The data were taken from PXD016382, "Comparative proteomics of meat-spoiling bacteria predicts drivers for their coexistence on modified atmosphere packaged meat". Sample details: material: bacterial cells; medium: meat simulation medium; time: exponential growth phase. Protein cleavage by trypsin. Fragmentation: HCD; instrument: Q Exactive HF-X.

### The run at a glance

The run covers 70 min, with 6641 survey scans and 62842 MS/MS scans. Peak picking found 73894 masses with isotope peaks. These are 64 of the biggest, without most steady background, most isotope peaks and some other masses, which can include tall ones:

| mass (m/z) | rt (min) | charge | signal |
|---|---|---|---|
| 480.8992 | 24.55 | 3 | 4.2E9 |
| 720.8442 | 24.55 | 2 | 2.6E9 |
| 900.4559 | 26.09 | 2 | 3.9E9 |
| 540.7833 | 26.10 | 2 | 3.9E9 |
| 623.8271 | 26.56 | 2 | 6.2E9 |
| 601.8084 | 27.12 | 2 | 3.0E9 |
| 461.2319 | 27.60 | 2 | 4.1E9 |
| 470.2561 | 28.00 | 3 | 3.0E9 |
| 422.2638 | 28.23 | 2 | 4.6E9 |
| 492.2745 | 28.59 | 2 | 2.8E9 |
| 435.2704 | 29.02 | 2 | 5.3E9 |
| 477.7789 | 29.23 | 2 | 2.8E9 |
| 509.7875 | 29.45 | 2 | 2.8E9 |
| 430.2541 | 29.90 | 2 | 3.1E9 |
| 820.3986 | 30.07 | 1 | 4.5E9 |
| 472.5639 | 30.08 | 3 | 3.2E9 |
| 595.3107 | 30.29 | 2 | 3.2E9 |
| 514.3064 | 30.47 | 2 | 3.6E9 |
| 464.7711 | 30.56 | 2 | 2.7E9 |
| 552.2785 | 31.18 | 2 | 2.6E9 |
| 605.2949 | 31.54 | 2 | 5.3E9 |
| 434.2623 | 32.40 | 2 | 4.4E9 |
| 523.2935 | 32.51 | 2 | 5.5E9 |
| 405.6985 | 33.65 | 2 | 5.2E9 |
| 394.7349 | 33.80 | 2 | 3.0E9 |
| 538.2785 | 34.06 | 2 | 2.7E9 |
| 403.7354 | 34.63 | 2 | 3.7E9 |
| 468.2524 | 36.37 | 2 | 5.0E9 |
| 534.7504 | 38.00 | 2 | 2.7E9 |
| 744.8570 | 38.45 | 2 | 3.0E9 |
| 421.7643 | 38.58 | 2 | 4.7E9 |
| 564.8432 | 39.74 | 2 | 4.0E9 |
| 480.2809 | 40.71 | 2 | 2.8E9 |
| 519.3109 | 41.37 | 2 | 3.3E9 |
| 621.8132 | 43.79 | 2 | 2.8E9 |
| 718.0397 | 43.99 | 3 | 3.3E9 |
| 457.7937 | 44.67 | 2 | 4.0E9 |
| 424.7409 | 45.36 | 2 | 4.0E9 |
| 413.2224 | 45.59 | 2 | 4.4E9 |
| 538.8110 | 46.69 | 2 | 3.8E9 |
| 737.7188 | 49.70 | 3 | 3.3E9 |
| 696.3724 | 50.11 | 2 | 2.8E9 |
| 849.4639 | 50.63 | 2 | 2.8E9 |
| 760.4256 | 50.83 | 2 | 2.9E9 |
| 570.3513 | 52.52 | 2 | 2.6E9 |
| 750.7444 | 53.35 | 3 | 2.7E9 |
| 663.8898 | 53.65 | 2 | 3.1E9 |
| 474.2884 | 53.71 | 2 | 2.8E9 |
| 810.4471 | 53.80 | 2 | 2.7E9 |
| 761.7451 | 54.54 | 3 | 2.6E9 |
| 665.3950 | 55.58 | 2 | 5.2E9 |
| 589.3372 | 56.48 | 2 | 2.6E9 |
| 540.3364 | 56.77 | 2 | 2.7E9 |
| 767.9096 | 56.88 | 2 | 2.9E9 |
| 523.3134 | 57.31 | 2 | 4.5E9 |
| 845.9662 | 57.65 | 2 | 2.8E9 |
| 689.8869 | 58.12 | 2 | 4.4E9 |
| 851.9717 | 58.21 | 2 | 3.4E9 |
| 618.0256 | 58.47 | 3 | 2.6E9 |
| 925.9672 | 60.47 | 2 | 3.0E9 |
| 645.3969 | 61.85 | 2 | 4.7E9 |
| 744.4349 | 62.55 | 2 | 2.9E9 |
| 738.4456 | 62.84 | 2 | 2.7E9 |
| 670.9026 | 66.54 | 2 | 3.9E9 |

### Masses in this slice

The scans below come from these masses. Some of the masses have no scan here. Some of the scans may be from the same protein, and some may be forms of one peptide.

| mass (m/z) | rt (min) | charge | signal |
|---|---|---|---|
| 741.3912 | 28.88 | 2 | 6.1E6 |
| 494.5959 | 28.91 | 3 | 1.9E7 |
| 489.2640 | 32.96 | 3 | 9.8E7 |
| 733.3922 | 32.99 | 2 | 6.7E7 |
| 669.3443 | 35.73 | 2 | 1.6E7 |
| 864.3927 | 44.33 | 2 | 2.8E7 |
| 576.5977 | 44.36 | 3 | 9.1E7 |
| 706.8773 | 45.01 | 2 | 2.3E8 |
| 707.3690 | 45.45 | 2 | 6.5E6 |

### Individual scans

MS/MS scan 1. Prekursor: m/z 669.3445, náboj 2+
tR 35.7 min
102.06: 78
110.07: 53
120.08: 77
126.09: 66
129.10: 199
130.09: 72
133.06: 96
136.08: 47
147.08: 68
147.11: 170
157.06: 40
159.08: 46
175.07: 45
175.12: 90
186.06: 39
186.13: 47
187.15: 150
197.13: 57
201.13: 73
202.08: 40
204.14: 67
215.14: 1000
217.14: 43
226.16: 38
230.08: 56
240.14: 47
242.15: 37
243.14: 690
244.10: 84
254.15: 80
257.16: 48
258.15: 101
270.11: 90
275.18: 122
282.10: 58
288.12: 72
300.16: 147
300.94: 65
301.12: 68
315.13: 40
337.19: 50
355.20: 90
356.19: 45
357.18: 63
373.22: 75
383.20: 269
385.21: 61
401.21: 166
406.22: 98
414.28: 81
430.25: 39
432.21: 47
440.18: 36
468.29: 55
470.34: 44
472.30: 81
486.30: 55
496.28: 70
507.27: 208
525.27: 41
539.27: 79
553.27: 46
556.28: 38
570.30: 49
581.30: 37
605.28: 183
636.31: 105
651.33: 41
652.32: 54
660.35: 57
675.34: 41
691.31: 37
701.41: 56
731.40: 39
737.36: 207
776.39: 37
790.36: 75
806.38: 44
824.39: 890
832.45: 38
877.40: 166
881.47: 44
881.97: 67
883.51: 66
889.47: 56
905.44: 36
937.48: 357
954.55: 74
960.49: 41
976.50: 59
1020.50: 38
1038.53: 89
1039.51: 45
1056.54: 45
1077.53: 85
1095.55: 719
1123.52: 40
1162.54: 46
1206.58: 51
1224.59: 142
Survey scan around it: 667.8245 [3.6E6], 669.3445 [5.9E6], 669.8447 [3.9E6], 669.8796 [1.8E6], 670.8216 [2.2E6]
Suggested sequence: LEGTISTETMQK (confidence 99%)
From: Osmoprotectant ABC transporter substrate-binding protein (RAK27_17100, A0AAW9JYI0)
Fragment assignments: 215.14 = a2 | 824.39 = y7 | 1095.55 = y10 | 243.14 = b2 | 937.48 = y8 | 383.20 = b4-H2O | 507.27 = y4 | 737.36 = y6 | 129.10 = y1-H2O | 147.11 = y1 | 401.21 = b4 | 300.16 = b3 | 1224.59 = y11 | 275.18 = y2 | 636.31 = y5 | 258.15 = y2-NH3 | 406.22 = y3 | 270.11 = EGT-H2O internal | 1038.53 = y9 | 1077.53 = y10-H2O | 539.27 = y10-H2O++ | 102.06 = E immonium | 373.22 = a4 | 201.13 = IS internal | 288.12 = EGT internal | 130.09 = y1-NH3 | 496.28 = b5-H2O | 1206.58 = y11-H2O | 257.16 = y2-H2O | 159.08 = GT internal | 806.38 = y7-H2O

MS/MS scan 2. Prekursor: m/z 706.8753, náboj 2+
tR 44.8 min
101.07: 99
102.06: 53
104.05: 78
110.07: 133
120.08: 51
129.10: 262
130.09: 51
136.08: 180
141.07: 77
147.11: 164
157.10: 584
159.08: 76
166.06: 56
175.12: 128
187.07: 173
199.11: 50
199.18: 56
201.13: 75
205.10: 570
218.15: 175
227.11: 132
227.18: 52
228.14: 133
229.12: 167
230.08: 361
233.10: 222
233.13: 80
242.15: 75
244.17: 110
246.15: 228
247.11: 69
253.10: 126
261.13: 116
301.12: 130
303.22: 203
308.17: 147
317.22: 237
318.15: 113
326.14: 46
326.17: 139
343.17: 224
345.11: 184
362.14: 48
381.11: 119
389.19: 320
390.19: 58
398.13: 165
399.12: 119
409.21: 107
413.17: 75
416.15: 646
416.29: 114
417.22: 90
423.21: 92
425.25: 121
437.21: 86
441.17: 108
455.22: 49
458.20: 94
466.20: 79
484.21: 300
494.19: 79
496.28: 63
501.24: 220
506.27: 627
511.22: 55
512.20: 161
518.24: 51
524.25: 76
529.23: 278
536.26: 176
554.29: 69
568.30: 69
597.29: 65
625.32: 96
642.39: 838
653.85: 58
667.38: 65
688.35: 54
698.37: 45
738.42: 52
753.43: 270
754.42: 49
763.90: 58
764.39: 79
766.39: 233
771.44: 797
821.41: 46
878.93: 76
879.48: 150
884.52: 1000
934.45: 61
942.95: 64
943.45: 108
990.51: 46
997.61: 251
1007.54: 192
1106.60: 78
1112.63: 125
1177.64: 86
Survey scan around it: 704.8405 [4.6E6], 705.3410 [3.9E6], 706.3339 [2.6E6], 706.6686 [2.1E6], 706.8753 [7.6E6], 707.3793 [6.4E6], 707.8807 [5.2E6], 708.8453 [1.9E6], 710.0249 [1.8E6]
Suggested sequence: ADNDLIEPEVVAK (confidence 99%)
From: Osmoprotectant ABC transporter substrate-binding protein (RAK27_17100, A0AAW9JYI0)
Fragment assignments: 884.52 = y8 | 642.39 = y6 | 771.44 = y7 | 416.15 = b4 | 529.23 = b5 | 753.43 = y7-H2O | 129.10 = y1-H2O | 997.61 = y9 | 317.22 = y3 | 343.17 = NDL internal | 501.24 = a5 | 345.11 = DND internal | 218.15 = y2 | 187.07 = b2 | 398.13 = b4-H2O | 147.11 = y1 | 512.20 = b5-NH3 | 326.17 = PEV internal | 301.12 = b3 | 1112.63 = y10 | 425.25 = PEVV internal | 399.12 = b4-NH3 | 416.29 = y4 | 458.20 = DNDL internal | 159.08 = a2 | 201.13 = y2-NH3 | 511.22 = b5-H2O | 102.06 = E immonium | 130.09 = y1-NH3 | 455.22 = EPEV internal | 698.37 = precursor-NH3++

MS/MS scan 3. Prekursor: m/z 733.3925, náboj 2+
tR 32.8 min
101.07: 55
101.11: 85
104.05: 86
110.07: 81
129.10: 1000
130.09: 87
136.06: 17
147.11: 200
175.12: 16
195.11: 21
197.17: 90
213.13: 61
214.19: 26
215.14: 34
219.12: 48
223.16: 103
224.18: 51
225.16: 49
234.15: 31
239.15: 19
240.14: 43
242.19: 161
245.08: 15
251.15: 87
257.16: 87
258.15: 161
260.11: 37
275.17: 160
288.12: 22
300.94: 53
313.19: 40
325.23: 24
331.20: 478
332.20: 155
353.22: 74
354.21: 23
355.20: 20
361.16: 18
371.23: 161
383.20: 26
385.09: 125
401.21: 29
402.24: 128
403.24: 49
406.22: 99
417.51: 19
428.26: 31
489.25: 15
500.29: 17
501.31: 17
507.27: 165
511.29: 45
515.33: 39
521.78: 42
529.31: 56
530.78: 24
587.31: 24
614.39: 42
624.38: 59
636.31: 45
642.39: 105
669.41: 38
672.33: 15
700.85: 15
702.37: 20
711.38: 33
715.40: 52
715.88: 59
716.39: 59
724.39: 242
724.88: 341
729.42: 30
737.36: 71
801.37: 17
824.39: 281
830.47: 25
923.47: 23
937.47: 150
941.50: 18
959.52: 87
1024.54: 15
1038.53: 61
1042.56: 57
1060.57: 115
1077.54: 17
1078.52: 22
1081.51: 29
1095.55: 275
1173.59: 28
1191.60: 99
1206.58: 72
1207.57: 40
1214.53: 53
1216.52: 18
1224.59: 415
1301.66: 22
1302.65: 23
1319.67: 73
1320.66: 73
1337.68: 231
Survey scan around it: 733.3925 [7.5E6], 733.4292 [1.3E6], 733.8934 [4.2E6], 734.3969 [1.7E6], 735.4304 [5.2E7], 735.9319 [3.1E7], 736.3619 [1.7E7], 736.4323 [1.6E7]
Against scan 1, this peptide measures about 128.10 Da heavier. The peaks in common include that scan's y4, y5, y6, y7, y8, y9, y10 and y11. Moved by the same mass: that scan's b2 to 371.23 (b3 here), b3 to 428.26 (b4 here), b4 to 529.31 (b5 here).
Suggested sequence: KLEGTISTETMQK (confidence 99%)
From: Osmoprotectant ABC transporter substrate-binding protein (RAK27_17100, A0AAW9JYI0)
Fragment assignments: 129.10 = y1-H2O | 1224.59 = y11 | 724.88 = precursor-NH3++ | 824.39 = y7 | 1095.55 = y10 | 724.39 = precursor-H2O++ | 1337.68 = y12 | 147.11 = y1 | 507.27 = y4 | 371.23 = b3 | 242.19 = b2 | 258.15 = y2-NH3 | 275.17 = y2 | 937.47 = y8 | 1060.57 = b10 | 642.39 = b6 | 406.22 = y3 | 1191.60 = b11 | 257.16 = y2-H2O | 959.52 = b9 | 130.09 = y1-NH3 | 104.05 = M immonium | 101.11 = a1 | 353.22 = b3-H2O | 1320.66 = y12-NH3 | 1319.67 = b12 | 1206.58 = y11-H2O | 737.36 = y6 | 1038.53 = y9 | 624.38 = b6-H2O | 1042.56 = b10-H2O | 529.31 = b5 | 101.07 = Q immonium | 224.18 = b2-H2O | 225.16 = b2-NH3 | 511.29 = b5-H2O | 636.31 = y5 | 521.78 = b10-H2O++ | 614.39 = a6 | 1207.57 = y11-NH3 | 260.11 = MQ internal | 215.14 = TI internal | 428.26 = b4 | 729.42 = b7 | 401.21 = LEGT internal | 1173.59 = b11-H2O | 214.19 = a2 | 830.47 = b8 | 587.31 = b11-H2O++ | 530.78 = b10++ | 354.21 = b3-NH3 | 1302.65 = b12-NH3 | 288.12 = EGT internal | 1078.52 = y10-NH3 | 1301.66 = b12-H2O | 941.50 = b9-H2O | 361.16 = TMQ internal | 501.31 = a5 | 1077.54 = y10-H2O

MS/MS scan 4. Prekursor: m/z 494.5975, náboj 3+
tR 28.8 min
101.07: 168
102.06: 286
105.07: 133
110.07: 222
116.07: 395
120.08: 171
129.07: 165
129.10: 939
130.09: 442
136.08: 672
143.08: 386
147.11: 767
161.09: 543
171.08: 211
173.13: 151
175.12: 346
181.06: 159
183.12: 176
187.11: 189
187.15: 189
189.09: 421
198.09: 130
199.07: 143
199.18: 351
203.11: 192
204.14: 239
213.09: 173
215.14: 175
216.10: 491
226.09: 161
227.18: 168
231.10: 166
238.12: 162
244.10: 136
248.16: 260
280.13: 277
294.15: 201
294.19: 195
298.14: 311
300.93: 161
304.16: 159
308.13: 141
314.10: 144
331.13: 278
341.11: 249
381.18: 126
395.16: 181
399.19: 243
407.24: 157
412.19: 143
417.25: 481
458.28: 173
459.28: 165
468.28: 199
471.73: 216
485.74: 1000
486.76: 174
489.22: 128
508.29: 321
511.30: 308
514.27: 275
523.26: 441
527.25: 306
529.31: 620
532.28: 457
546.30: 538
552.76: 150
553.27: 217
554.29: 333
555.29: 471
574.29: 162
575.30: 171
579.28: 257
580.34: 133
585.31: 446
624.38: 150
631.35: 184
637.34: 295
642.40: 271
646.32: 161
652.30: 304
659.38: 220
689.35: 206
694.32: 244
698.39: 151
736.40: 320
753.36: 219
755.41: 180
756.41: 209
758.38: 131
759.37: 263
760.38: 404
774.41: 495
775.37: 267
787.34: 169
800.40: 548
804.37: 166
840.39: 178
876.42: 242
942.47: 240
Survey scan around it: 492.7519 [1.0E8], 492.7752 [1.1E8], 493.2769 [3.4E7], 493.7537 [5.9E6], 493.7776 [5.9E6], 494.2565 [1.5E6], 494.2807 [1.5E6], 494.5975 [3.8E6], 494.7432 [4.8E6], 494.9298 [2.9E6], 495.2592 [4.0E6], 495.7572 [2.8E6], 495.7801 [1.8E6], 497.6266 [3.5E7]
Compared with scan 3, this peptide measures about 16.00 Da heavier. Recurring here: scan 3's b5 and y1. Shifted by that mass: scan 3's y4 to 523.26, y5 to 652.30, y6 to 753.36, y7 to 840.39.
Suggested sequence: KLEGTISTETM[+15.9949]QK (confidence 90%)
From: Osmoprotectant ABC transporter substrate-binding protein (RAK27_17100, A0AAW9JYI0)
Fragment assignments: 129.10 = y1-H2O | 147.11 = y1 | 529.31 = b5 | 130.09 = y1-NH3 | 523.26 = y4 | 511.30 = b5-H2O | 652.30 = y5 | 102.06 = E immonium | 753.36 = y6 | 840.39 = y7 | 101.07 = Q immonium | 624.38 = b6-H2O | 412.19 = y7-NH3++
Probably mixed in: TNDIENVGK (2+), giving 204.14 = y2 | 216.10 = b2 | 331.13 = b3 | 417.25 = y4 | 546.30 = y5 | 659.38 = y6 | 774.41 = y7

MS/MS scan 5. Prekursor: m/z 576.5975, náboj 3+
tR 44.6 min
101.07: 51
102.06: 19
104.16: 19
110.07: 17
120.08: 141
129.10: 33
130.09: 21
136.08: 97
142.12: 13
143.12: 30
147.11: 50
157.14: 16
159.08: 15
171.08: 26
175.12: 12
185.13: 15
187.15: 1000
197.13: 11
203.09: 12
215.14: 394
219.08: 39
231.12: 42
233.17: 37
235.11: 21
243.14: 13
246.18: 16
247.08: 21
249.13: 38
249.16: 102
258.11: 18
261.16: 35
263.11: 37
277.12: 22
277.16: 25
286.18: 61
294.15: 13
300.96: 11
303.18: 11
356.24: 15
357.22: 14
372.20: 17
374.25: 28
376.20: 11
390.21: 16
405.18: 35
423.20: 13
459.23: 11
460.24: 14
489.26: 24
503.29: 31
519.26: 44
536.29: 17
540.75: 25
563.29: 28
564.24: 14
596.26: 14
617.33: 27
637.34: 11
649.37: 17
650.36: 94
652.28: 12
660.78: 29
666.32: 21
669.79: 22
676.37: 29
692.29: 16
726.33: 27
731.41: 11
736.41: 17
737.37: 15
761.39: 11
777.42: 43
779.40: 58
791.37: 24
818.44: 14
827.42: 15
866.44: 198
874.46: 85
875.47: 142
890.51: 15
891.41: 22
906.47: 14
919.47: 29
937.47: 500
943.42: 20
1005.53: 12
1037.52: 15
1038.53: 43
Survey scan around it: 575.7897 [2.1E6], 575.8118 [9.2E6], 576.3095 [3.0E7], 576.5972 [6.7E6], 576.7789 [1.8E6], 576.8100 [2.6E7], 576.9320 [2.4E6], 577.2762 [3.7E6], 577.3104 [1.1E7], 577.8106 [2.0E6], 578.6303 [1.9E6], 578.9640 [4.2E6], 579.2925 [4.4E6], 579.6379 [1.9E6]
Suggested sequence: EFLEEHNYFEEGGK (confidence 90%)
From: Osmoprotectant ABC transporter substrate-binding protein (RAK27_17100, A0AAW9JYI0)
Fragment assignments: 120.08 = F immonium | 136.08 = Y immonium | 147.11 = y1 | 249.13 = a2 | 261.16 = y3 | 129.10 = y1-H2O | 660.78 = b10-H2O++ | 726.33 = y12++ | 540.75 = y9++ | 669.79 = b10++ | 277.12 = b2 | 130.09 = y1-NH3 | 666.32 = y6 | 943.42 = y8 | 102.06 = a1 | 110.07 = H immonium | 372.20 = b3-H2O | 390.21 = b3 | 596.26 = b9-H2O++
Probably mixed in: TLASEFEQVK (2+), giving 215.14 = b2 | 246.18 = y2 | 286.18 = b3 | 374.25 = y3 | 503.29 = y4 | 650.36 = y5 | 779.40 = y6 | 866.44 = y7 | 937.47 = y8

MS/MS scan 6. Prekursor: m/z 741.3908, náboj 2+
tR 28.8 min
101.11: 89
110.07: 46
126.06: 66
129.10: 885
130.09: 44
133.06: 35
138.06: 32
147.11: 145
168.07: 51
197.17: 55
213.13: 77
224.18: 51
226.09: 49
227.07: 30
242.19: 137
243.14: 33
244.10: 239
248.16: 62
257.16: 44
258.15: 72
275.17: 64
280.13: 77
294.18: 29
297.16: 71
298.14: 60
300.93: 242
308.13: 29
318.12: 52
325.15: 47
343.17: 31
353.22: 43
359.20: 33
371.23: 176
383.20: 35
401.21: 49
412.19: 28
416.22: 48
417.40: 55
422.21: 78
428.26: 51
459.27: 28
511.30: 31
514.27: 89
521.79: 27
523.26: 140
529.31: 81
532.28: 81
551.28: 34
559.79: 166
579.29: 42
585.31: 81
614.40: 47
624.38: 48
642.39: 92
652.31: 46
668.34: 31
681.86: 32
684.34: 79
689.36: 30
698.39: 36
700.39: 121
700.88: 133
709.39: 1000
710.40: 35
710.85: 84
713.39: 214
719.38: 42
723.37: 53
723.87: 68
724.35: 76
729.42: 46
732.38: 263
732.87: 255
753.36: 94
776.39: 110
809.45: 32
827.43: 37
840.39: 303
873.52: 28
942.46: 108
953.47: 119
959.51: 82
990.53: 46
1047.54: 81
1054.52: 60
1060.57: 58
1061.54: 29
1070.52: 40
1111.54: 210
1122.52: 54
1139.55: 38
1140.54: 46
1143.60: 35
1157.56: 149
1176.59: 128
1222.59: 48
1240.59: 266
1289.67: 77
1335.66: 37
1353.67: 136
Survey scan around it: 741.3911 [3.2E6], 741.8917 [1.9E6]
The same neutral mass as scan 4, at another charge and at about the same time. Shared peaks include scan 4's b5, y1, y4, y5, y6 and y7.
Suggested sequence: KLEGTISTETM[+15.9949]QK (confidence 99%)
From: Osmoprotectant ABC transporter substrate-binding protein (RAK27_17100, A0AAW9JYI0)
Fragment assignments: 709.39 = precursor-CH4SO++ | 129.10 = y1-H2O | 840.39 = y7 | 1240.59 = y11 | 732.38 = precursor-H2O++ | 732.87 = precursor-NH3++ | 1111.54 = y10 | 371.23 = b3 | 147.11 = y1 | 523.26 = y4 | 242.19 = b2 | 1353.67 = y12 | 1176.59 = y11-CH4SO | 953.47 = y8 | 776.39 = y7-CH4SO | 753.36 = y6 | 642.39 = b6 | 101.11 = a1 | 959.51 = b9 | 529.31 = b5 | 1047.54 = y10-CH4SO | 422.21 = y3 | 1289.67 = y12-CH4SO | 258.15 = y2-NH3 | 275.17 = y2 | 1054.52 = y9 | 1060.57 = b10 | 428.26 = b4 | 224.18 = b2-H2O | 401.21 = LEGT internal | 624.38 = b6-H2O | 1222.59 = y11-H2O | 990.53 = y9-CH4SO | 652.31 = y5 | 729.42 = b7 | 257.16 = y2-H2O | 130.09 = y1-NH3 | 353.22 = b3-H2O | 1335.66 = b12 | 1143.60 = b11-CH4SO | 359.20 = GTIS internal | 668.34 = b12++ | 511.30 = b5-H2O | 689.36 = y6-CH4SO | 412.19 = y7-NH3++ | 459.27 = y4-CH4SO

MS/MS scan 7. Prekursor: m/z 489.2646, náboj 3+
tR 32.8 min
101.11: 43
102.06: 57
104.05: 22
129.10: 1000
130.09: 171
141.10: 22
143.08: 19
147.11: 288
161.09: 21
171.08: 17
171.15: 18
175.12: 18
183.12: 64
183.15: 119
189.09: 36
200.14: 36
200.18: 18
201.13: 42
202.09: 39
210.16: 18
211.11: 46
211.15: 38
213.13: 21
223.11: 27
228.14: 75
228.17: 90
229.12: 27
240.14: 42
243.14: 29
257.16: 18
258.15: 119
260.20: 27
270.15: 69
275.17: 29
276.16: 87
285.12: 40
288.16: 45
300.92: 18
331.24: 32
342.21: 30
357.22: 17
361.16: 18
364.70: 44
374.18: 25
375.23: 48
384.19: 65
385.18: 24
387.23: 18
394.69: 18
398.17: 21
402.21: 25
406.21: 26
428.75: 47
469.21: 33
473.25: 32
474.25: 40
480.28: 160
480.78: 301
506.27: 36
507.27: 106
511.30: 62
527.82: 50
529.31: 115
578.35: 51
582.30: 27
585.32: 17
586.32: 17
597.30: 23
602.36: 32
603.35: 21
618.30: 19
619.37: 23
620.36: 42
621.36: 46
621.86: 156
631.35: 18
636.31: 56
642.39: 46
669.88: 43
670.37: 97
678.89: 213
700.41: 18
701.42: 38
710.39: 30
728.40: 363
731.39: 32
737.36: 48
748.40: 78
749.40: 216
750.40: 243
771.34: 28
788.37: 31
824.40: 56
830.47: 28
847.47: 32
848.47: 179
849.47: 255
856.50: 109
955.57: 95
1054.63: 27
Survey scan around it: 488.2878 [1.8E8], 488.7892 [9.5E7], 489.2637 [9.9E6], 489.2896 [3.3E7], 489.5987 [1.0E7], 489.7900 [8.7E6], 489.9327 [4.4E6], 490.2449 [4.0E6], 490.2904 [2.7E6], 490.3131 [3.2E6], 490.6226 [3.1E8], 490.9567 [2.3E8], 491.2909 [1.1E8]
Same neutral mass as scan 3, in a different charge state and at about the same time. The peaks in common include scan 3's b8, y1, y2, y3, y4, y5, y6 and y7.
Suggested sequence: KLEGTISTETMQK (confidence 99%)
From: Osmoprotectant ABC transporter substrate-binding protein (RAK27_17100, A0AAW9JYI0)
Fragment assignments: 129.10 = y1-H2O | 147.11 = y1 | 130.09 = y1-NH3 | 258.15 = y2-NH3 | 529.31 = b5 | 507.27 = y4 | 511.30 = b5-H2O | 102.06 = E immonium | 636.31 = y5 | 824.40 = y7 | 737.36 = y6 | 642.39 = b6 | 101.11 = a1 | 275.17 = y2 | 830.47 = b8 | 406.21 = y3 | 104.05 = M immonium | 618.30 = y5-H2O | 257.16 = y2-H2O
Probably mixed in: KVEIMVEK (2+), giving 228.17 = b2 | 276.16 = y2 | 357.22 = b3 | 375.23 = y3 | 506.27 = y4 | 700.41 = b6 | 748.40 = y6 | 847.47 = y7

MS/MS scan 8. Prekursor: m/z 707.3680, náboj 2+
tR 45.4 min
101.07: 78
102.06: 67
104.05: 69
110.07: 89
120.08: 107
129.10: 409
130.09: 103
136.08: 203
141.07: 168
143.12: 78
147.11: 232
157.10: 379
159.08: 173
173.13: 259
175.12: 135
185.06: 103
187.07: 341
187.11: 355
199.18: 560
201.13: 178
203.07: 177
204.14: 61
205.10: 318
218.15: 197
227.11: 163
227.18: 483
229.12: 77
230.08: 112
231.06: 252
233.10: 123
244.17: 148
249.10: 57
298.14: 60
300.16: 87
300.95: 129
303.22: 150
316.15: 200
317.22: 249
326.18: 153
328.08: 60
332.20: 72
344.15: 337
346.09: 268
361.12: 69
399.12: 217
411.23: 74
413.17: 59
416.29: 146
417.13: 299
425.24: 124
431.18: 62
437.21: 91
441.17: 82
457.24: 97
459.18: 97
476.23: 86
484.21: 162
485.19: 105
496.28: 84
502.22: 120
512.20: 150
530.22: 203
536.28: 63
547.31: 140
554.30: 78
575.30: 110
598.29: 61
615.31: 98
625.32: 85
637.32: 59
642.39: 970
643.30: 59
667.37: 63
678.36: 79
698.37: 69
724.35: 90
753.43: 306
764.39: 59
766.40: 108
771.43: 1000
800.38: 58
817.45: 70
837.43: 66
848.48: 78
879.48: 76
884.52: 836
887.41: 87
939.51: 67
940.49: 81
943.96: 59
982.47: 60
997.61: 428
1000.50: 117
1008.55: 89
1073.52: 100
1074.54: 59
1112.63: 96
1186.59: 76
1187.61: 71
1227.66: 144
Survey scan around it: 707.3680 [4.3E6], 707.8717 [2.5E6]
Compared with scan 2, this peptide measures about 0.99 Da heavier. Recurring here: that scan's y2, y3, y4, y6, y7, y8, y9 and y10. Moved by the same mass: that scan's b4 to 417.13, b5 to 530.22.
Suggested sequence: ADN[+0.9840]DLIEPEVVAK (confidence 99%)
From: Osmoprotectant ABC transporter substrate-binding protein (RAK27_17100, A0AAW9JYI0)
Fragment assignments: 771.43 = y7 | 642.39 = y6 | 884.52 = y8 | 997.61 = y9 | 129.10 = y1-H2O | 187.07 = b2 | 344.15 = N[+0.9840]DL internal | 753.43 = y7-H2O | 417.13 = b4 | 346.09 = DN[+0.9840]D internal | 317.22 = y3 | 147.11 = y1 | 399.12 = b4-H2O | 530.22 = b5 | 218.15 = y2 | 201.13 = y2-NH3 | 159.08 = a2 | 326.18 = PEV internal | 512.20 = b5-H2O | 416.29 = y4 | 1227.66 = y11 | 425.24 = PEVV internal | 502.22 = a5 | 130.09 = y1-NH3 | 615.31 = a6 | 459.18 = DN[+0.9840]DL internal | 457.24 = N[+0.9840]DLI internal | 1112.63 = y10 | 496.28 = PEVVA internal | 698.37 = precursor-H2O++ | 102.06 = E immonium | 643.30 = b6

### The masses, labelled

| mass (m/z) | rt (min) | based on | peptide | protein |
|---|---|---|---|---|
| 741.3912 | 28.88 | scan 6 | KLEGTISTETM[+15.9949]QK | Osmoprotectant ABC transporter substrate-binding protein (A0AAW9JYI0) |
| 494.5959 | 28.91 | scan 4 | KLEGTISTETM[+15.9949]QK | Osmoprotectant ABC transporter substrate-binding protein (A0AAW9JYI0) |
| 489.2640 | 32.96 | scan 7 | KLEGTISTETMQK | Osmoprotectant ABC transporter substrate-binding protein (A0AAW9JYI0) |
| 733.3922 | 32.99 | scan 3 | KLEGTISTETMQK | Osmoprotectant ABC transporter substrate-binding protein (A0AAW9JYI0) |
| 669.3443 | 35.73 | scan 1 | LEGTISTETMQK | Osmoprotectant ABC transporter substrate-binding protein (A0AAW9JYI0) |
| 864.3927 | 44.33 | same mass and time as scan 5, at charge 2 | EFLEEHNYFEEGGK | Osmoprotectant ABC transporter substrate-binding protein (A0AAW9JYI0) |
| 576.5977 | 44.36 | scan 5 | EFLEEHNYFEEGGK | Osmoprotectant ABC transporter substrate-binding protein (A0AAW9JYI0) |
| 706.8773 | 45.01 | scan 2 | ADNDLIEPEVVAK | Osmoprotectant ABC transporter substrate-binding protein (A0AAW9JYI0) |
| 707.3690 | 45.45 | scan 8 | ADN[+0.9840]DLIEPEVVAK | Osmoprotectant ABC transporter substrate-binding protein (A0AAW9JYI0) |

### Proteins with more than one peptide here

- Scans 1, 2, 3, 4, 5, 6, 7 and 8: 4 peptides of Osmoprotectant ABC transporter substrate-binding protein (RAK27_17100, A0AAW9JYI0). These scans cover residues 264-276 and 281-307 of its 307 residues.